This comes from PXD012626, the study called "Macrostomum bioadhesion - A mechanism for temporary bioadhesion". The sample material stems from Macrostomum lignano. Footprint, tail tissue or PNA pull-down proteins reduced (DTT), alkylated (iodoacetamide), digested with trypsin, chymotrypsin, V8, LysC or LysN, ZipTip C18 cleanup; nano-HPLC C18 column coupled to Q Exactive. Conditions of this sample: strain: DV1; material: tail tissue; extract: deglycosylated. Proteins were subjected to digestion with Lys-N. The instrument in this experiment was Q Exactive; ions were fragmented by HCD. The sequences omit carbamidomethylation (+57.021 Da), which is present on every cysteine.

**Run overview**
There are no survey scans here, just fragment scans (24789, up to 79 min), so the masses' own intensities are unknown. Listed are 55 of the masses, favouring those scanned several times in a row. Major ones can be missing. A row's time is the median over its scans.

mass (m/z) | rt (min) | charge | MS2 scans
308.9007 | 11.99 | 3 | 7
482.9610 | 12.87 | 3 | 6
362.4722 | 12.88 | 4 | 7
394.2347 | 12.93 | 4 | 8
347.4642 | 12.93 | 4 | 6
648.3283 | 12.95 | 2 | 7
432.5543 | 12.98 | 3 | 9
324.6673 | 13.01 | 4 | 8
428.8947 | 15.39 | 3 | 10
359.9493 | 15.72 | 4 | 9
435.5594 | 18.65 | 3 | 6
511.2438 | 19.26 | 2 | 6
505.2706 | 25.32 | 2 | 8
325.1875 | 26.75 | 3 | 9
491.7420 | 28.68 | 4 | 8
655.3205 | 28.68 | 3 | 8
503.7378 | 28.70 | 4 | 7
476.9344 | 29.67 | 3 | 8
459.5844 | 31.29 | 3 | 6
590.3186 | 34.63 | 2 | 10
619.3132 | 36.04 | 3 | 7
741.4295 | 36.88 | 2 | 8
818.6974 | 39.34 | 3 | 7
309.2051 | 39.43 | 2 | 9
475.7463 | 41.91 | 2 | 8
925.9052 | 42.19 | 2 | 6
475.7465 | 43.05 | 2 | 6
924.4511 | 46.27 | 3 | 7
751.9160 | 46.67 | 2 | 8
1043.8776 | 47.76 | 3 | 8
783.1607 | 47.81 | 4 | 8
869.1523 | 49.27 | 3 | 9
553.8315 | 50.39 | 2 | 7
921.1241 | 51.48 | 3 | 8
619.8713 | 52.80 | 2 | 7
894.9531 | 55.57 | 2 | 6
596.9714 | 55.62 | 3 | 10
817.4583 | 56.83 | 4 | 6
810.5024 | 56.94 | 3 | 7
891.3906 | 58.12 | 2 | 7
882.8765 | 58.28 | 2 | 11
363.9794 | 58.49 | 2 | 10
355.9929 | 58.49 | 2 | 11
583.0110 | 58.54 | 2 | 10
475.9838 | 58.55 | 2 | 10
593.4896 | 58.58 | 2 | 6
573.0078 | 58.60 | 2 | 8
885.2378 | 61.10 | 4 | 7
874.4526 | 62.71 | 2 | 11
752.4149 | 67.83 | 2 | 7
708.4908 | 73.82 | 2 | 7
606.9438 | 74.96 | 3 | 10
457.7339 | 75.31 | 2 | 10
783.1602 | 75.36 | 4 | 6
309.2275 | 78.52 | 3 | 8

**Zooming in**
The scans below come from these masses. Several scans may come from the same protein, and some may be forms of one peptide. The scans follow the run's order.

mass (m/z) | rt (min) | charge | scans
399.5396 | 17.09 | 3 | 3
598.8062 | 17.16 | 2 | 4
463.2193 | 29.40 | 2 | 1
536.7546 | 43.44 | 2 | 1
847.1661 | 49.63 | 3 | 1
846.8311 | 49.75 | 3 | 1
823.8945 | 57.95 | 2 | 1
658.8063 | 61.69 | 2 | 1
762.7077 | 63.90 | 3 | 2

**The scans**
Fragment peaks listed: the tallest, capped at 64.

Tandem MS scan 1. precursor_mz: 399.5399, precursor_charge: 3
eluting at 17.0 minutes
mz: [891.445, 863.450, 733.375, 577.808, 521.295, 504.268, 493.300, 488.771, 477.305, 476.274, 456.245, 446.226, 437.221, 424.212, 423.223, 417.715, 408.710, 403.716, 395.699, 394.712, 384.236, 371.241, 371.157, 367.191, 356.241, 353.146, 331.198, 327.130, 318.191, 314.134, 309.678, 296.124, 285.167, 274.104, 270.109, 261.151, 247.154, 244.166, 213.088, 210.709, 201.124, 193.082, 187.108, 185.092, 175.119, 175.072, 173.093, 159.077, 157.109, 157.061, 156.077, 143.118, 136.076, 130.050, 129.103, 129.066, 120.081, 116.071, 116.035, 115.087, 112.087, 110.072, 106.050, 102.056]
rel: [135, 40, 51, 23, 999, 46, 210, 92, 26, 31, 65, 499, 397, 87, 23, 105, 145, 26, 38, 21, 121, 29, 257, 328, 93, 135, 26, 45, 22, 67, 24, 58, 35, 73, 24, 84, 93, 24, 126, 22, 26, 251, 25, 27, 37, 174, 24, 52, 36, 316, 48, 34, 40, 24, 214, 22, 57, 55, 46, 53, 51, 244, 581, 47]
Assignment: RQVHPDTGISS (high)
Protein: Histone H2B (A0A1I8IDS8)
Peak assignments:
* 106.05 = y1
* 110.07 = imm. H
* 112.09 = imm. R-NH3
* 159.08 = internal-TG
* 175.07 = y2-H2O
* 185.09 = internal-PD-CO
* 193.08 = y2
* 201.12 = internal-IS
* 213.09 = internal-PD
* 261.15 = b4(2+)
* 274.10 = internal-DTG
* 285.17 = b2
* 296.12 = internal-PDT-H2O
* 309.68 = b5(2+)
* 314.13 = internal-PDT
* 356.24 = a3
* 367.19 = b6(2+)
* 371.16 = internal-PDTG
* 384.24 = b3
* 408.71 = b7-H2O(2+)
* 417.72 = b7(2+)
* 437.22 = b8-H2O(2+)
* 446.23 = b8(2+)
* 493.30 = a4
* 504.27 = b4-NH3
* 521.30 = b4
* 733.38 = b6
* 863.45 = a8
* 891.45 = b8

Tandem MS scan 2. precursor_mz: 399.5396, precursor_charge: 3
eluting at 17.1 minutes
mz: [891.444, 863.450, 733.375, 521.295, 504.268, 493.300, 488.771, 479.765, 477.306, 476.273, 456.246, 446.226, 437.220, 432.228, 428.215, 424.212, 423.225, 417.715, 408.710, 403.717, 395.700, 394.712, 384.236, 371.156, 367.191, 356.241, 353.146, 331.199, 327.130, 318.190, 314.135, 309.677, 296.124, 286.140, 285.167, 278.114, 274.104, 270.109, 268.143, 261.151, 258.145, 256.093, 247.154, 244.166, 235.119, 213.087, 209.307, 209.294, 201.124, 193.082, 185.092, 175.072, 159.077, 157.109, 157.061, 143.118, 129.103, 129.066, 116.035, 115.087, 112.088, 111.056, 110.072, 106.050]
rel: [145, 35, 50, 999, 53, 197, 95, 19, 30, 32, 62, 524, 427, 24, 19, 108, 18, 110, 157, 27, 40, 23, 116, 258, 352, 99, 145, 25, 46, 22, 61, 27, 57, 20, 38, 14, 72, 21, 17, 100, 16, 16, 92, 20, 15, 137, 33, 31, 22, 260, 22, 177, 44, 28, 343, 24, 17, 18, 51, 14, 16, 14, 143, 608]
The same precursor as scan 1 and at about the same time. Shared peaks include scan 1's b5(2+), b6, b6(2+), b7(2+), b8, b8(2+), y1 and y2.
Assignment: RQVHPDTGISS (high)
Protein: Histone H2B (A0A1I8IDS8)
Peak assignments:
* 106.05 = y1
* 110.07 = imm. H
* 112.09 = imm. R-NH3
* 159.08 = internal-TG
* 175.07 = y2-H2O
* 185.09 = internal-PD-CO
* 193.08 = y2
* 201.12 = internal-IS
* 213.09 = internal-PD
* 235.12 = internal-HP
* 256.09 = internal-DTG-H2O
* 258.15 = internal-GIS
* 261.15 = b4(2+)
* 268.14 = b2-NH3
* 274.10 = internal-DTG
* 285.17 = b2
* 296.12 = internal-PDT-H2O
* 309.68 = b5(2+)
* 314.14 = internal-PDT
* 356.24 = a3
* 367.19 = b6(2+)
* 371.16 = internal-PDTG
* 384.24 = b3
* 408.71 = b7-H2O(2+)
* 417.72 = b7(2+)
* 437.22 = b8-H2O(2+)
* 446.23 = b8(2+)
* 493.30 = a4
* 504.27 = b4-NH3
* 521.30 = b4
* 733.38 = b6
* 863.45 = a8
* 891.44 = b8

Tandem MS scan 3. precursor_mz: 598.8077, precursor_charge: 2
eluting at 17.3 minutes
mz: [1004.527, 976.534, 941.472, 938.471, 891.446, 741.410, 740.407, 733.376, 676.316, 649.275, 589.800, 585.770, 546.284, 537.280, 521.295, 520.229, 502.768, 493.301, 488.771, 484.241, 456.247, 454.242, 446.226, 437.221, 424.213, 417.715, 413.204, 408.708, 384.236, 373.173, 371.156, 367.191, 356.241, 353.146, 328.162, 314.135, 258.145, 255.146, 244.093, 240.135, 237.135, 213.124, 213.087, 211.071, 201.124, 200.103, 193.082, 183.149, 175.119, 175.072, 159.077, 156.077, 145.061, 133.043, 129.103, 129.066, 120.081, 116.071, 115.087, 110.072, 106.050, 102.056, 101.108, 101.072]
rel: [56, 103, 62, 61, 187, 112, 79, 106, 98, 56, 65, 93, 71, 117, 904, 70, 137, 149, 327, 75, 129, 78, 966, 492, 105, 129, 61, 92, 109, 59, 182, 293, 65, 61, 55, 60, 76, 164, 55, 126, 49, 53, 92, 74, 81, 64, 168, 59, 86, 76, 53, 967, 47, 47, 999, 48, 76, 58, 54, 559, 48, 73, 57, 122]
The same neutral mass as scan 1, at another charge and at about the same time. Shared peaks include that scan's b4, b6, b6(2+), b7(2+), b8, b8(2+), y1 and y2.
Assignment: RQVHPDTGISS (high)
Protein: Histone H2B (A0A1I8IDS8)
Peak assignments:
* 101.07 = imm. Q
* 106.05 = y1
* 110.07 = imm. H
* 159.08 = internal-TG
* 175.07 = y2-H2O
* 193.08 = y2
* 201.12 = internal-IS
* 213.09 = internal-PD
* 237.14 = internal-VH
* 240.14 = internal-GIS-H2O
* 258.15 = internal-GIS
* 314.14 = internal-PDT
* 356.24 = a3
* 367.19 = b6(2+)
* 371.16 = internal-PDTG
* 384.24 = b3
* 408.71 = b7-H2O(2+)
* 417.72 = b7(2+)
* 437.22 = b8-H2O(2+)
* 446.23 = b8(2+)
* 484.24 = internal-PDTGI
* 493.30 = a4
* 502.77 = b9(2+)
* 521.30 = b4
* 537.28 = b10-H2O(2+)
* 546.28 = b10(2+)
* 589.80 = prec-H2O(2+)
* 676.32 = y7
* 733.38 = b6
* 891.45 = b8
* 976.53 = a9
* 1004.53 = b9

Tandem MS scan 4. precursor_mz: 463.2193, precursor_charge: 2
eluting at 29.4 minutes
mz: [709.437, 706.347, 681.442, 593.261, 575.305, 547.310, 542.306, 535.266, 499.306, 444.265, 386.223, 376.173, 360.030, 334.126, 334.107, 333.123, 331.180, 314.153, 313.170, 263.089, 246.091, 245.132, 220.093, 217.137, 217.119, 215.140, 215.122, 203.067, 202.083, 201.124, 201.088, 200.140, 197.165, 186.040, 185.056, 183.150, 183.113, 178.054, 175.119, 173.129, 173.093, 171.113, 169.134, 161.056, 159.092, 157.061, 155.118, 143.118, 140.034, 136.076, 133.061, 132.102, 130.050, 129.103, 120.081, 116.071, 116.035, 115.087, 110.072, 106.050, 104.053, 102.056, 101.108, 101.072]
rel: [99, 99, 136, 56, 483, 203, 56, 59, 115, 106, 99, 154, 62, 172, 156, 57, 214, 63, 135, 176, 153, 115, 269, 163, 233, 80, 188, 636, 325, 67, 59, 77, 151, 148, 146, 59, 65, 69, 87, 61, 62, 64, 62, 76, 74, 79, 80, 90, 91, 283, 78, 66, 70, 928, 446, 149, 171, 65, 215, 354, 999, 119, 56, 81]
Assignment: KAMMIMNS (high)
Protein: Histone H2B (A0A1I8IDS8)
Peak assignments:
* 101.11 = a1
* 104.05 = imm. M
* 106.05 = y1
* 183.11 = b2-NH3
* 200.14 = b2
* 202.08 = y2-H2O
* 203.07 = y2-NH3
* 220.09 = y2
* 313.17 = b3-H2O
* 314.15 = b3-NH3
* 331.18 = b3
* 333.12 = y3-H2O
* 334.11 = y3-NH3
* 334.13 = internal-AMM
* 376.17 = internal-MMI
* 547.31 = a5
* 575.31 = b5
* 706.35 = b6

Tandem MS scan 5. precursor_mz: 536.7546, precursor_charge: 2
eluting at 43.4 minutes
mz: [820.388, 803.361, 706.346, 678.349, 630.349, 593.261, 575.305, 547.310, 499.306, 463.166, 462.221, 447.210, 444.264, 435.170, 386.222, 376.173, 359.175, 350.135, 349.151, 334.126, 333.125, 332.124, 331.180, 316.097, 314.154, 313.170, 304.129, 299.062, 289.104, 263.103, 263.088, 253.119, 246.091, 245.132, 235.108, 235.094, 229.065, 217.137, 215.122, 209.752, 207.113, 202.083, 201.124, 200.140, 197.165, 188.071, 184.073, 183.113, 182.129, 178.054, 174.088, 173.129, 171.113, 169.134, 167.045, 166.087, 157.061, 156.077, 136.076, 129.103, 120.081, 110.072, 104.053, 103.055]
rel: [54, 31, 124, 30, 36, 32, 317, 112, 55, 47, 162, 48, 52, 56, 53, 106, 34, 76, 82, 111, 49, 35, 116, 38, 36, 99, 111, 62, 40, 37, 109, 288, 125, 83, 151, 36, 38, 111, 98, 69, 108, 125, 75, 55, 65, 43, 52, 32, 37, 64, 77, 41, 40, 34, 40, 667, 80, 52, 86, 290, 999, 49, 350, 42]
Against scan 4, the neutral mass is about 147.07 Da heavier. The peaks in common include scan 4's b2, b3, b5 and b6. Moved by the same mass: scan 4's y1 to 253.12 (y2 here).
Assignment: KAMMIMNSF (high)
Protein: Histone H2B (A0A1I8IDS8)
Peak assignments:
* 104.05 = imm. M
* 120.08 = imm. F
* 166.09 = y1
* 174.09 = internal-NS-CO
* 182.13 = b2-H2O
* 183.11 = b2-NH3
* 184.07 = internal-NS-H2O
* 200.14 = b2
* 202.08 = internal-NS
* 217.14 = internal-MI-CO
* 235.09 = internal-MM-CO
* 235.11 = y2-H2O
* 245.13 = internal-MI
* 246.09 = internal-MN
* 253.12 = y2
* 263.09 = internal-MM
* 313.17 = b3-H2O
* 314.15 = b3-NH3
* 331.18 = b3
* 333.13 = internal-MNS
* 334.13 = internal-AMM
* 349.15 = y3-H2O
* 350.14 = y3-NH3
* 359.18 = internal-IMN
* 376.17 = internal-MMI
* 447.21 = internal-AMMI
* 462.22 = b4
* 547.31 = a5
* 575.31 = b5
* 678.35 = a6
* 706.35 = b6
* 803.36 = b7-NH3
* 820.39 = b7

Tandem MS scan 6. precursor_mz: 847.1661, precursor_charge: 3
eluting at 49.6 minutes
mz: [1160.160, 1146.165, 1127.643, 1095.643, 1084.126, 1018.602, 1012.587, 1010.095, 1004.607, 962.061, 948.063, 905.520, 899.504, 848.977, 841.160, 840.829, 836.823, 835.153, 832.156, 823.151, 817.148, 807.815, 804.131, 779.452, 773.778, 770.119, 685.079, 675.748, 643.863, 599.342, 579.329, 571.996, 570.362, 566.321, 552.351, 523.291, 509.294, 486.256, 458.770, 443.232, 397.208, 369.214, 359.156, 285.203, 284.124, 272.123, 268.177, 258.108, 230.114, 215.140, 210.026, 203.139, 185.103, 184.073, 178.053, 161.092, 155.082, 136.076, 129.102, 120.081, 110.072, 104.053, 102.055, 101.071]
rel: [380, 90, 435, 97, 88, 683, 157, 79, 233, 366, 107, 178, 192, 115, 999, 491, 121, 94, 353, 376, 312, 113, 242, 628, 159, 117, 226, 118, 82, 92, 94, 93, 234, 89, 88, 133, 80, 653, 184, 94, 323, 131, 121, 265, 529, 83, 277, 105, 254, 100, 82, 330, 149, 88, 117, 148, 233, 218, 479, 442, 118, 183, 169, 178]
Assignment: KRSTISSREIQTAVRLLLPGELA as its M+1 isotope (fairly high)
Protein: Histone H2B (A0A1I8IDS8)
Peak assignments:
* 101.07 = imm. Q
* 102.06 = imm. E
* 155.08 = internal-PG
* 203.14 = y2
* 215.14 = internal-TI
* 230.11 = internal-QT
* 268.18 = b2-NH3
* 284.12 = internal-PGE
* 285.20 = b2
* 397.21 = internal-LPGE
* 458.77 = b8(2+)
* 486.26 = y5
* 523.29 = b9(2+)
* 599.34 = y6
* 643.86 = b11(2+)
* 804.13 = y22(3+)
* 840.83 = prec-H2O(3+)
* 841.16 = prec-NH3(3+)
* 848.98 = b15-NH3(2+)
* 899.50 = b8-NH3
* 905.52 = b16-NH3(2+)
* 962.06 = b17-NH3(2+)
* 1018.60 = b18-NH3(2+)
* 1084.13 = y20(2+)
* 1095.64 = b20-NH3(2+)
* 1127.64 = y21(2+)
* 1160.16 = b21-NH3(2+)

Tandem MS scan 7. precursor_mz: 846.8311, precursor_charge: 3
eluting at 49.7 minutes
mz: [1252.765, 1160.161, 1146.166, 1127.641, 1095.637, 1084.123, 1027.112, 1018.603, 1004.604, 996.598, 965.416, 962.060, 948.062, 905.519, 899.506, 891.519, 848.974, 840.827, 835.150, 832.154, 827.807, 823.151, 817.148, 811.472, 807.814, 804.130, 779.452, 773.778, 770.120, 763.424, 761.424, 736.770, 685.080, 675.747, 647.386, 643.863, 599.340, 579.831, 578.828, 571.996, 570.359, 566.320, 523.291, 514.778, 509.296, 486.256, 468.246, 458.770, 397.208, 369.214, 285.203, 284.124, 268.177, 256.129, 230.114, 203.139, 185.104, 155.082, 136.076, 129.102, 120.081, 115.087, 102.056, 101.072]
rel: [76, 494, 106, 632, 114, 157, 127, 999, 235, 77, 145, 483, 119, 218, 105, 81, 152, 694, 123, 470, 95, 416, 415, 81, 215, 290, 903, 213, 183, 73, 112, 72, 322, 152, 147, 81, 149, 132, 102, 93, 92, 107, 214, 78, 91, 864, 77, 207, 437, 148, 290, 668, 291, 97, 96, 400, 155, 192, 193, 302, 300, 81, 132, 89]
Assignment: KRSTISSREIQTAVRLLLPGELA (fairly high)
Protein: Histone H2B (A0A1I8IDS8)
Peak assignments:
* 101.07 = imm. Q
* 102.06 = imm. E
* 155.08 = internal-PG
* 203.14 = y2
* 230.11 = internal-QT
* 268.18 = b2-NH3
* 284.12 = internal-PGE
* 285.20 = b2
* 397.21 = internal-LPGE
* 458.77 = b8(2+)
* 468.25 = y5-H2O
* 486.26 = y5
* 514.78 = b9-NH3(2+)
* 523.29 = b9(2+)
* 579.83 = b10(2+)
* 599.34 = y6
* 643.86 = b11(2+)
* 804.13 = y22(3+)
* 840.83 = prec-H2O(3+)
* 848.97 = b15-NH3(2+)
* 899.51 = b8-NH3
* 905.52 = b16-NH3(2+)
* 962.06 = b17-NH3(2+)
* 1018.60 = b18-NH3(2+)
* 1027.11 = b18(2+)
* 1084.12 = y20(2+)
* 1095.64 = b20-NH3(2+)
* 1127.64 = y21(2+)
* 1160.16 = b21-NH3(2+)
* 1252.77 = y12

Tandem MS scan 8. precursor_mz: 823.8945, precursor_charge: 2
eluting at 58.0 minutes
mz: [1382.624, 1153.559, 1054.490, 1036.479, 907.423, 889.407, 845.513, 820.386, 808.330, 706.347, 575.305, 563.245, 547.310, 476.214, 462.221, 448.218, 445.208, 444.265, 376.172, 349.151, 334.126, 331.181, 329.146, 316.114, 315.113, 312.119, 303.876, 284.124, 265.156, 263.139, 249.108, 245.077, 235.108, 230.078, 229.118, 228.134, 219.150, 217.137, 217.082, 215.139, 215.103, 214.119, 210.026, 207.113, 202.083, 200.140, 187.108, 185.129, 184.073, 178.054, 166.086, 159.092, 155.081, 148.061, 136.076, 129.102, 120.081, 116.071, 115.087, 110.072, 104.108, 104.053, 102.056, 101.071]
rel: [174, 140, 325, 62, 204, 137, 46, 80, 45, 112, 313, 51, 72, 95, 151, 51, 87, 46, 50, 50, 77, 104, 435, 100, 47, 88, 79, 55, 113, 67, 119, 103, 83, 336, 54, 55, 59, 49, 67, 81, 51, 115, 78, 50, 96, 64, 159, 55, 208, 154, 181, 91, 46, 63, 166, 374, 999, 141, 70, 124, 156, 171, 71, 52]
Against scan 5, the neutral mass is about 574.28 Da heavier. Shared peaks include that scan's b2, b3, b4, b5, b6, b7 and y1.
Assignment: KAMMIMNSFVNDVF (high)
Protein: Histone H2B (A0A1I8IDS8)
Peak assignments:
* 104.05 = imm. M
* 120.08 = imm. F
* 166.09 = y1
* 184.07 = internal-NS-H2O
* 187.11 = internal-DV-CO
* 200.14 = b2
* 202.08 = internal-NS
* 207.11 = internal-SF-CO
* 214.12 = internal-VN
* 215.10 = internal-DV
* 230.08 = internal-ND
* 235.11 = internal-SF
* 265.16 = y2
* 329.15 = internal-VND
* 331.18 = b3
* 334.13 = internal-AMM
* 349.15 = internal-NSF
* 376.17 = internal-MMI
* 445.21 = b8-H2O(2+)
* 448.22 = internal-NSFV
* 462.22 = b4
* 476.21 = y4-H2O
* 547.31 = a5
* 575.31 = b5
* 706.35 = b6
* 820.39 = b7
* 889.41 = b8-H2O
* 907.42 = b8
* 1036.48 = b9-H2O
* 1054.49 = b9
* 1153.56 = b10
* 1382.62 = b12

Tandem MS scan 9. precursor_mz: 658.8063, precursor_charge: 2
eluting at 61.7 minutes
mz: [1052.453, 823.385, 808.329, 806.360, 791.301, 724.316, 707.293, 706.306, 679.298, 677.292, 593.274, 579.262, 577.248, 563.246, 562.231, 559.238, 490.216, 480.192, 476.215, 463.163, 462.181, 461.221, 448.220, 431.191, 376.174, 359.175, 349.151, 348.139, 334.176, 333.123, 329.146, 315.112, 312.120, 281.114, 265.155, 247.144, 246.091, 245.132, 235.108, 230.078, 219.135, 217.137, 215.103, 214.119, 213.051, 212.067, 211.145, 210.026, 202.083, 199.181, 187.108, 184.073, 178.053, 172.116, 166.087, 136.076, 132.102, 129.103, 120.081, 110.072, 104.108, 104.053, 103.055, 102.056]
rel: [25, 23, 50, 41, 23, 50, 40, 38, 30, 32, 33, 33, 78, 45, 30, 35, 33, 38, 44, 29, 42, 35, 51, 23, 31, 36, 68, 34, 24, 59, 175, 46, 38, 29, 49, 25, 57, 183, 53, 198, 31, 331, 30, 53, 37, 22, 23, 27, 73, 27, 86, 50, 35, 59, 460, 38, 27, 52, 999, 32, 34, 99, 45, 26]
Compared with scan 8, the neutral mass is about 330.18 Da lighter. The peaks in common include that scan's y1 and y2. Shifted by that mass: scan 8's b5 to 245.13 (b2 here), b6 to 376.17 (b3 here), b7 to 490.22 (b4 here), b8 to 577.25 (b5 here), b9 to 724.32 (b6 here).
Assignment: MIMNSFVNDVF (high)
Protein: Histone H2B (A0A1I8IDS8)
Peak assignments:
* 104.05 = imm. M
* 120.08 = imm. F
* 166.09 = y1
* 184.07 = internal-NS-H2O
* 187.11 = internal-DV-CO
* 202.08 = internal-NS
* 214.12 = internal-VN
* 215.10 = internal-DV
* 217.14 = a2
* 230.08 = internal-ND
* 235.11 = internal-SF
* 245.13 = b2
* 246.09 = internal-MN
* 247.14 = y2-H2O
* 265.16 = y2
* 315.11 = internal-MNS-H2O
* 329.15 = internal-VND
* 333.12 = internal-MNS
* 334.18 = internal-SFV
* 349.15 = internal-NSF
* 359.18 = internal-IMN
* 376.17 = b3
* 448.22 = internal-NSFV
* 476.22 = y4-H2O
* 480.19 = internal-MNSF
* 490.22 = b4
* 559.24 = b5-H2O
* 577.25 = b5
* 706.31 = b6-H2O
* 707.29 = b6-NH3
* 724.32 = b6
* 806.36 = b7-NH3
* 823.39 = b7
* 1052.45 = b9

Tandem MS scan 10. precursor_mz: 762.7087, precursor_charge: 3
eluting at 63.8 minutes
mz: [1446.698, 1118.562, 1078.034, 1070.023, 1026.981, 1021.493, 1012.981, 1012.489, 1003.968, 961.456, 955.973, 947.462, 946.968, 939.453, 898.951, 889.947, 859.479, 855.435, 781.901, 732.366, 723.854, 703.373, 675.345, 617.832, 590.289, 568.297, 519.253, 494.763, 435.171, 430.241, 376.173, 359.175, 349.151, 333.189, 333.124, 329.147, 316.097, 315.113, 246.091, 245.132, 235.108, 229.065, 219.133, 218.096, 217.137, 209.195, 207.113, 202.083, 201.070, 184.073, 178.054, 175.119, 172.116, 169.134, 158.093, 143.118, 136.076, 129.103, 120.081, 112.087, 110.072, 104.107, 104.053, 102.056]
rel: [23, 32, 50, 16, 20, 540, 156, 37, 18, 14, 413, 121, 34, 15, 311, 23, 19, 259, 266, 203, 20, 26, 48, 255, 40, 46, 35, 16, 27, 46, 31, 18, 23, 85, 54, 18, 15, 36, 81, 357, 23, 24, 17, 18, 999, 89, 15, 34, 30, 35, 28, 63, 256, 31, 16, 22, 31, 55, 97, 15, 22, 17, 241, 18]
Assignment: MIMNSFVNDVFERIAGEASR (high)
Protein: Histone H2B (A0A1I8IDS8)
Peak assignments:
* 102.06 = imm. E
* 104.05 = imm. M
* 112.09 = imm. R-NH3
* 120.08 = imm. F
* 158.09 = y1-NH3
* 175.12 = y1
* 184.07 = internal-NS-H2O
* 202.08 = internal-NS
* 207.11 = internal-SF-CO
* 217.14 = a2
* 218.10 = internal-MN-CO
* 235.11 = internal-SF
* 245.13 = b2
* 246.09 = internal-MN
* 315.11 = internal-MNS-H2O
* 329.15 = internal-VND
* 333.12 = internal-MNS
* 333.19 = y3
* 349.15 = internal-NSF
* 359.18 = internal-IMN
* 376.17 = b3
* 430.24 = y8(2+)
* 494.76 = y9(2+)
* 519.25 = y5
* 568.30 = y10(2+)
* 590.29 = y6
* 617.83 = y11(2+)
* 675.35 = y12(2+)
* 703.37 = y7
* 723.85 = y13-NH3(2+)
* 732.37 = y13(2+)
* 781.90 = y14(2+)
* 855.44 = y15(2+)
* 859.48 = y8
* 889.95 = y16-H2O(2+)
* 898.95 = y16(2+)
* 946.97 = y17-H2O(2+)
* 947.46 = y17-NH3(2+)
* 955.97 = y17(2+)
* 1012.49 = y18-H2O(2+)
* 1012.98 = b18(2+)
* 1021.49 = y18(2+)
* 1078.03 = y19(2+)
* 1118.56 = y10-NH3
* 1446.70 = y13-NH3

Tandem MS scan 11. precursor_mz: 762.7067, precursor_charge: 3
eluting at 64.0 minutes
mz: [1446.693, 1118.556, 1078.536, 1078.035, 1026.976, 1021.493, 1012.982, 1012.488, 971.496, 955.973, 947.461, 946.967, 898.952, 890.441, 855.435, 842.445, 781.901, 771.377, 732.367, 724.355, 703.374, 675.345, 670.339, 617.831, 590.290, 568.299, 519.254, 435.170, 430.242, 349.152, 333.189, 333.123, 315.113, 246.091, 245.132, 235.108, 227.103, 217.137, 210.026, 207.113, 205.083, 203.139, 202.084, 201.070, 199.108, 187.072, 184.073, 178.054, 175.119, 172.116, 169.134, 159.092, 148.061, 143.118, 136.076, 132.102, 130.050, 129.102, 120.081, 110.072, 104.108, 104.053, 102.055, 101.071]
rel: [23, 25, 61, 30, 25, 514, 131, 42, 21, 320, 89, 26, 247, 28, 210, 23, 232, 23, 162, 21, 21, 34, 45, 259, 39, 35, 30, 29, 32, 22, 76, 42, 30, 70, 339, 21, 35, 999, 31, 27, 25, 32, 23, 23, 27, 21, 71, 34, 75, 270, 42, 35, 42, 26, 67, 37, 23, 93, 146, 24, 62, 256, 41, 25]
Same precursor as scan 10 and at about the same time. The peaks in common include that scan's y12(2+), y13(2+), y14(2+), y15(2+), y16(2+), y17(2+), y18(2+) and y19(2+).
Assignment: MIMNSFVNDVFERIAGEASR (high)
Protein: Histone H2B (A0A1I8IDS8)
Peak assignments:
* 102.06 = imm. E
* 104.05 = imm. M
* 120.08 = imm. F
* 175.12 = y1
* 184.07 = internal-NS-H2O
* 187.07 = internal-GE
* 202.08 = internal-NS
* 207.11 = internal-SF-CO
* 217.14 = a2
* 235.11 = internal-SF
* 245.13 = b2
* 246.09 = internal-MN
* 315.11 = internal-MNS-H2O
* 333.12 = internal-MNS
* 333.19 = y3
* 349.15 = internal-NSF
* 430.24 = y8(2+)
* 519.25 = y5
* 568.30 = y10(2+)
* 590.29 = y6
* 617.83 = y11(2+)
* 675.35 = y12(2+)
* 703.37 = y7
* 732.37 = y13(2+)
* 781.90 = y14(2+)
* 842.45 = y8-NH3
* 855.44 = y15(2+)
* 890.44 = y16-NH3(2+)
* 898.95 = y16(2+)
* 946.97 = y17-H2O(2+)
* 947.46 = y17-NH3(2+)
* 955.97 = y17(2+)
* 971.50 = y9-NH3
* 1012.49 = y18-H2O(2+)
* 1012.98 = b18(2+)
* 1021.49 = y18(2+)
* 1078.04 = y19(2+)
* 1078.54 = y19(2+) 13C
* 1118.56 = y10-NH3
* 1446.69 = y13-NH3

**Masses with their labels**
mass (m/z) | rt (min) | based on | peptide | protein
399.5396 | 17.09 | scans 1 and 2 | RQVHPDTGISS | Histone H2B (A0A1I8IDS8)
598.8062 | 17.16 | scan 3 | RQVHPDTGISS | Histone H2B (A0A1I8IDS8)
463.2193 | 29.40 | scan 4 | KAMMIMNS | Histone H2B (A0A1I8IDS8)
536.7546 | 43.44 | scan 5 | KAMMIMNSF | Histone H2B (A0A1I8IDS8)
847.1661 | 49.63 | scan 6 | KRSTISSREIQTAVRLLLPGELA as its M+1 isotope | Histone H2B (A0A1I8IDS8)
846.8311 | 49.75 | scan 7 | KRSTISSREIQTAVRLLLPGELA | Histone H2B (A0A1I8IDS8)
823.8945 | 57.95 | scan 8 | KAMMIMNSFVNDVF | Histone H2B (A0A1I8IDS8)
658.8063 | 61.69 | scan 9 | MIMNSFVNDVF | Histone H2B (A0A1I8IDS8)
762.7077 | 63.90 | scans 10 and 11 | MIMNSFVNDVFERIAGEASR | Histone H2B (A0A1I8IDS8)

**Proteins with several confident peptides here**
- Scans 1, 2, 3, 4, 5, 6, 7, 8, 9, 10 and 11: 7 peptides of Histone H2B (A0A1I8IDS8). These scans cover residues 261-294 and 300-322 of its 565 residues.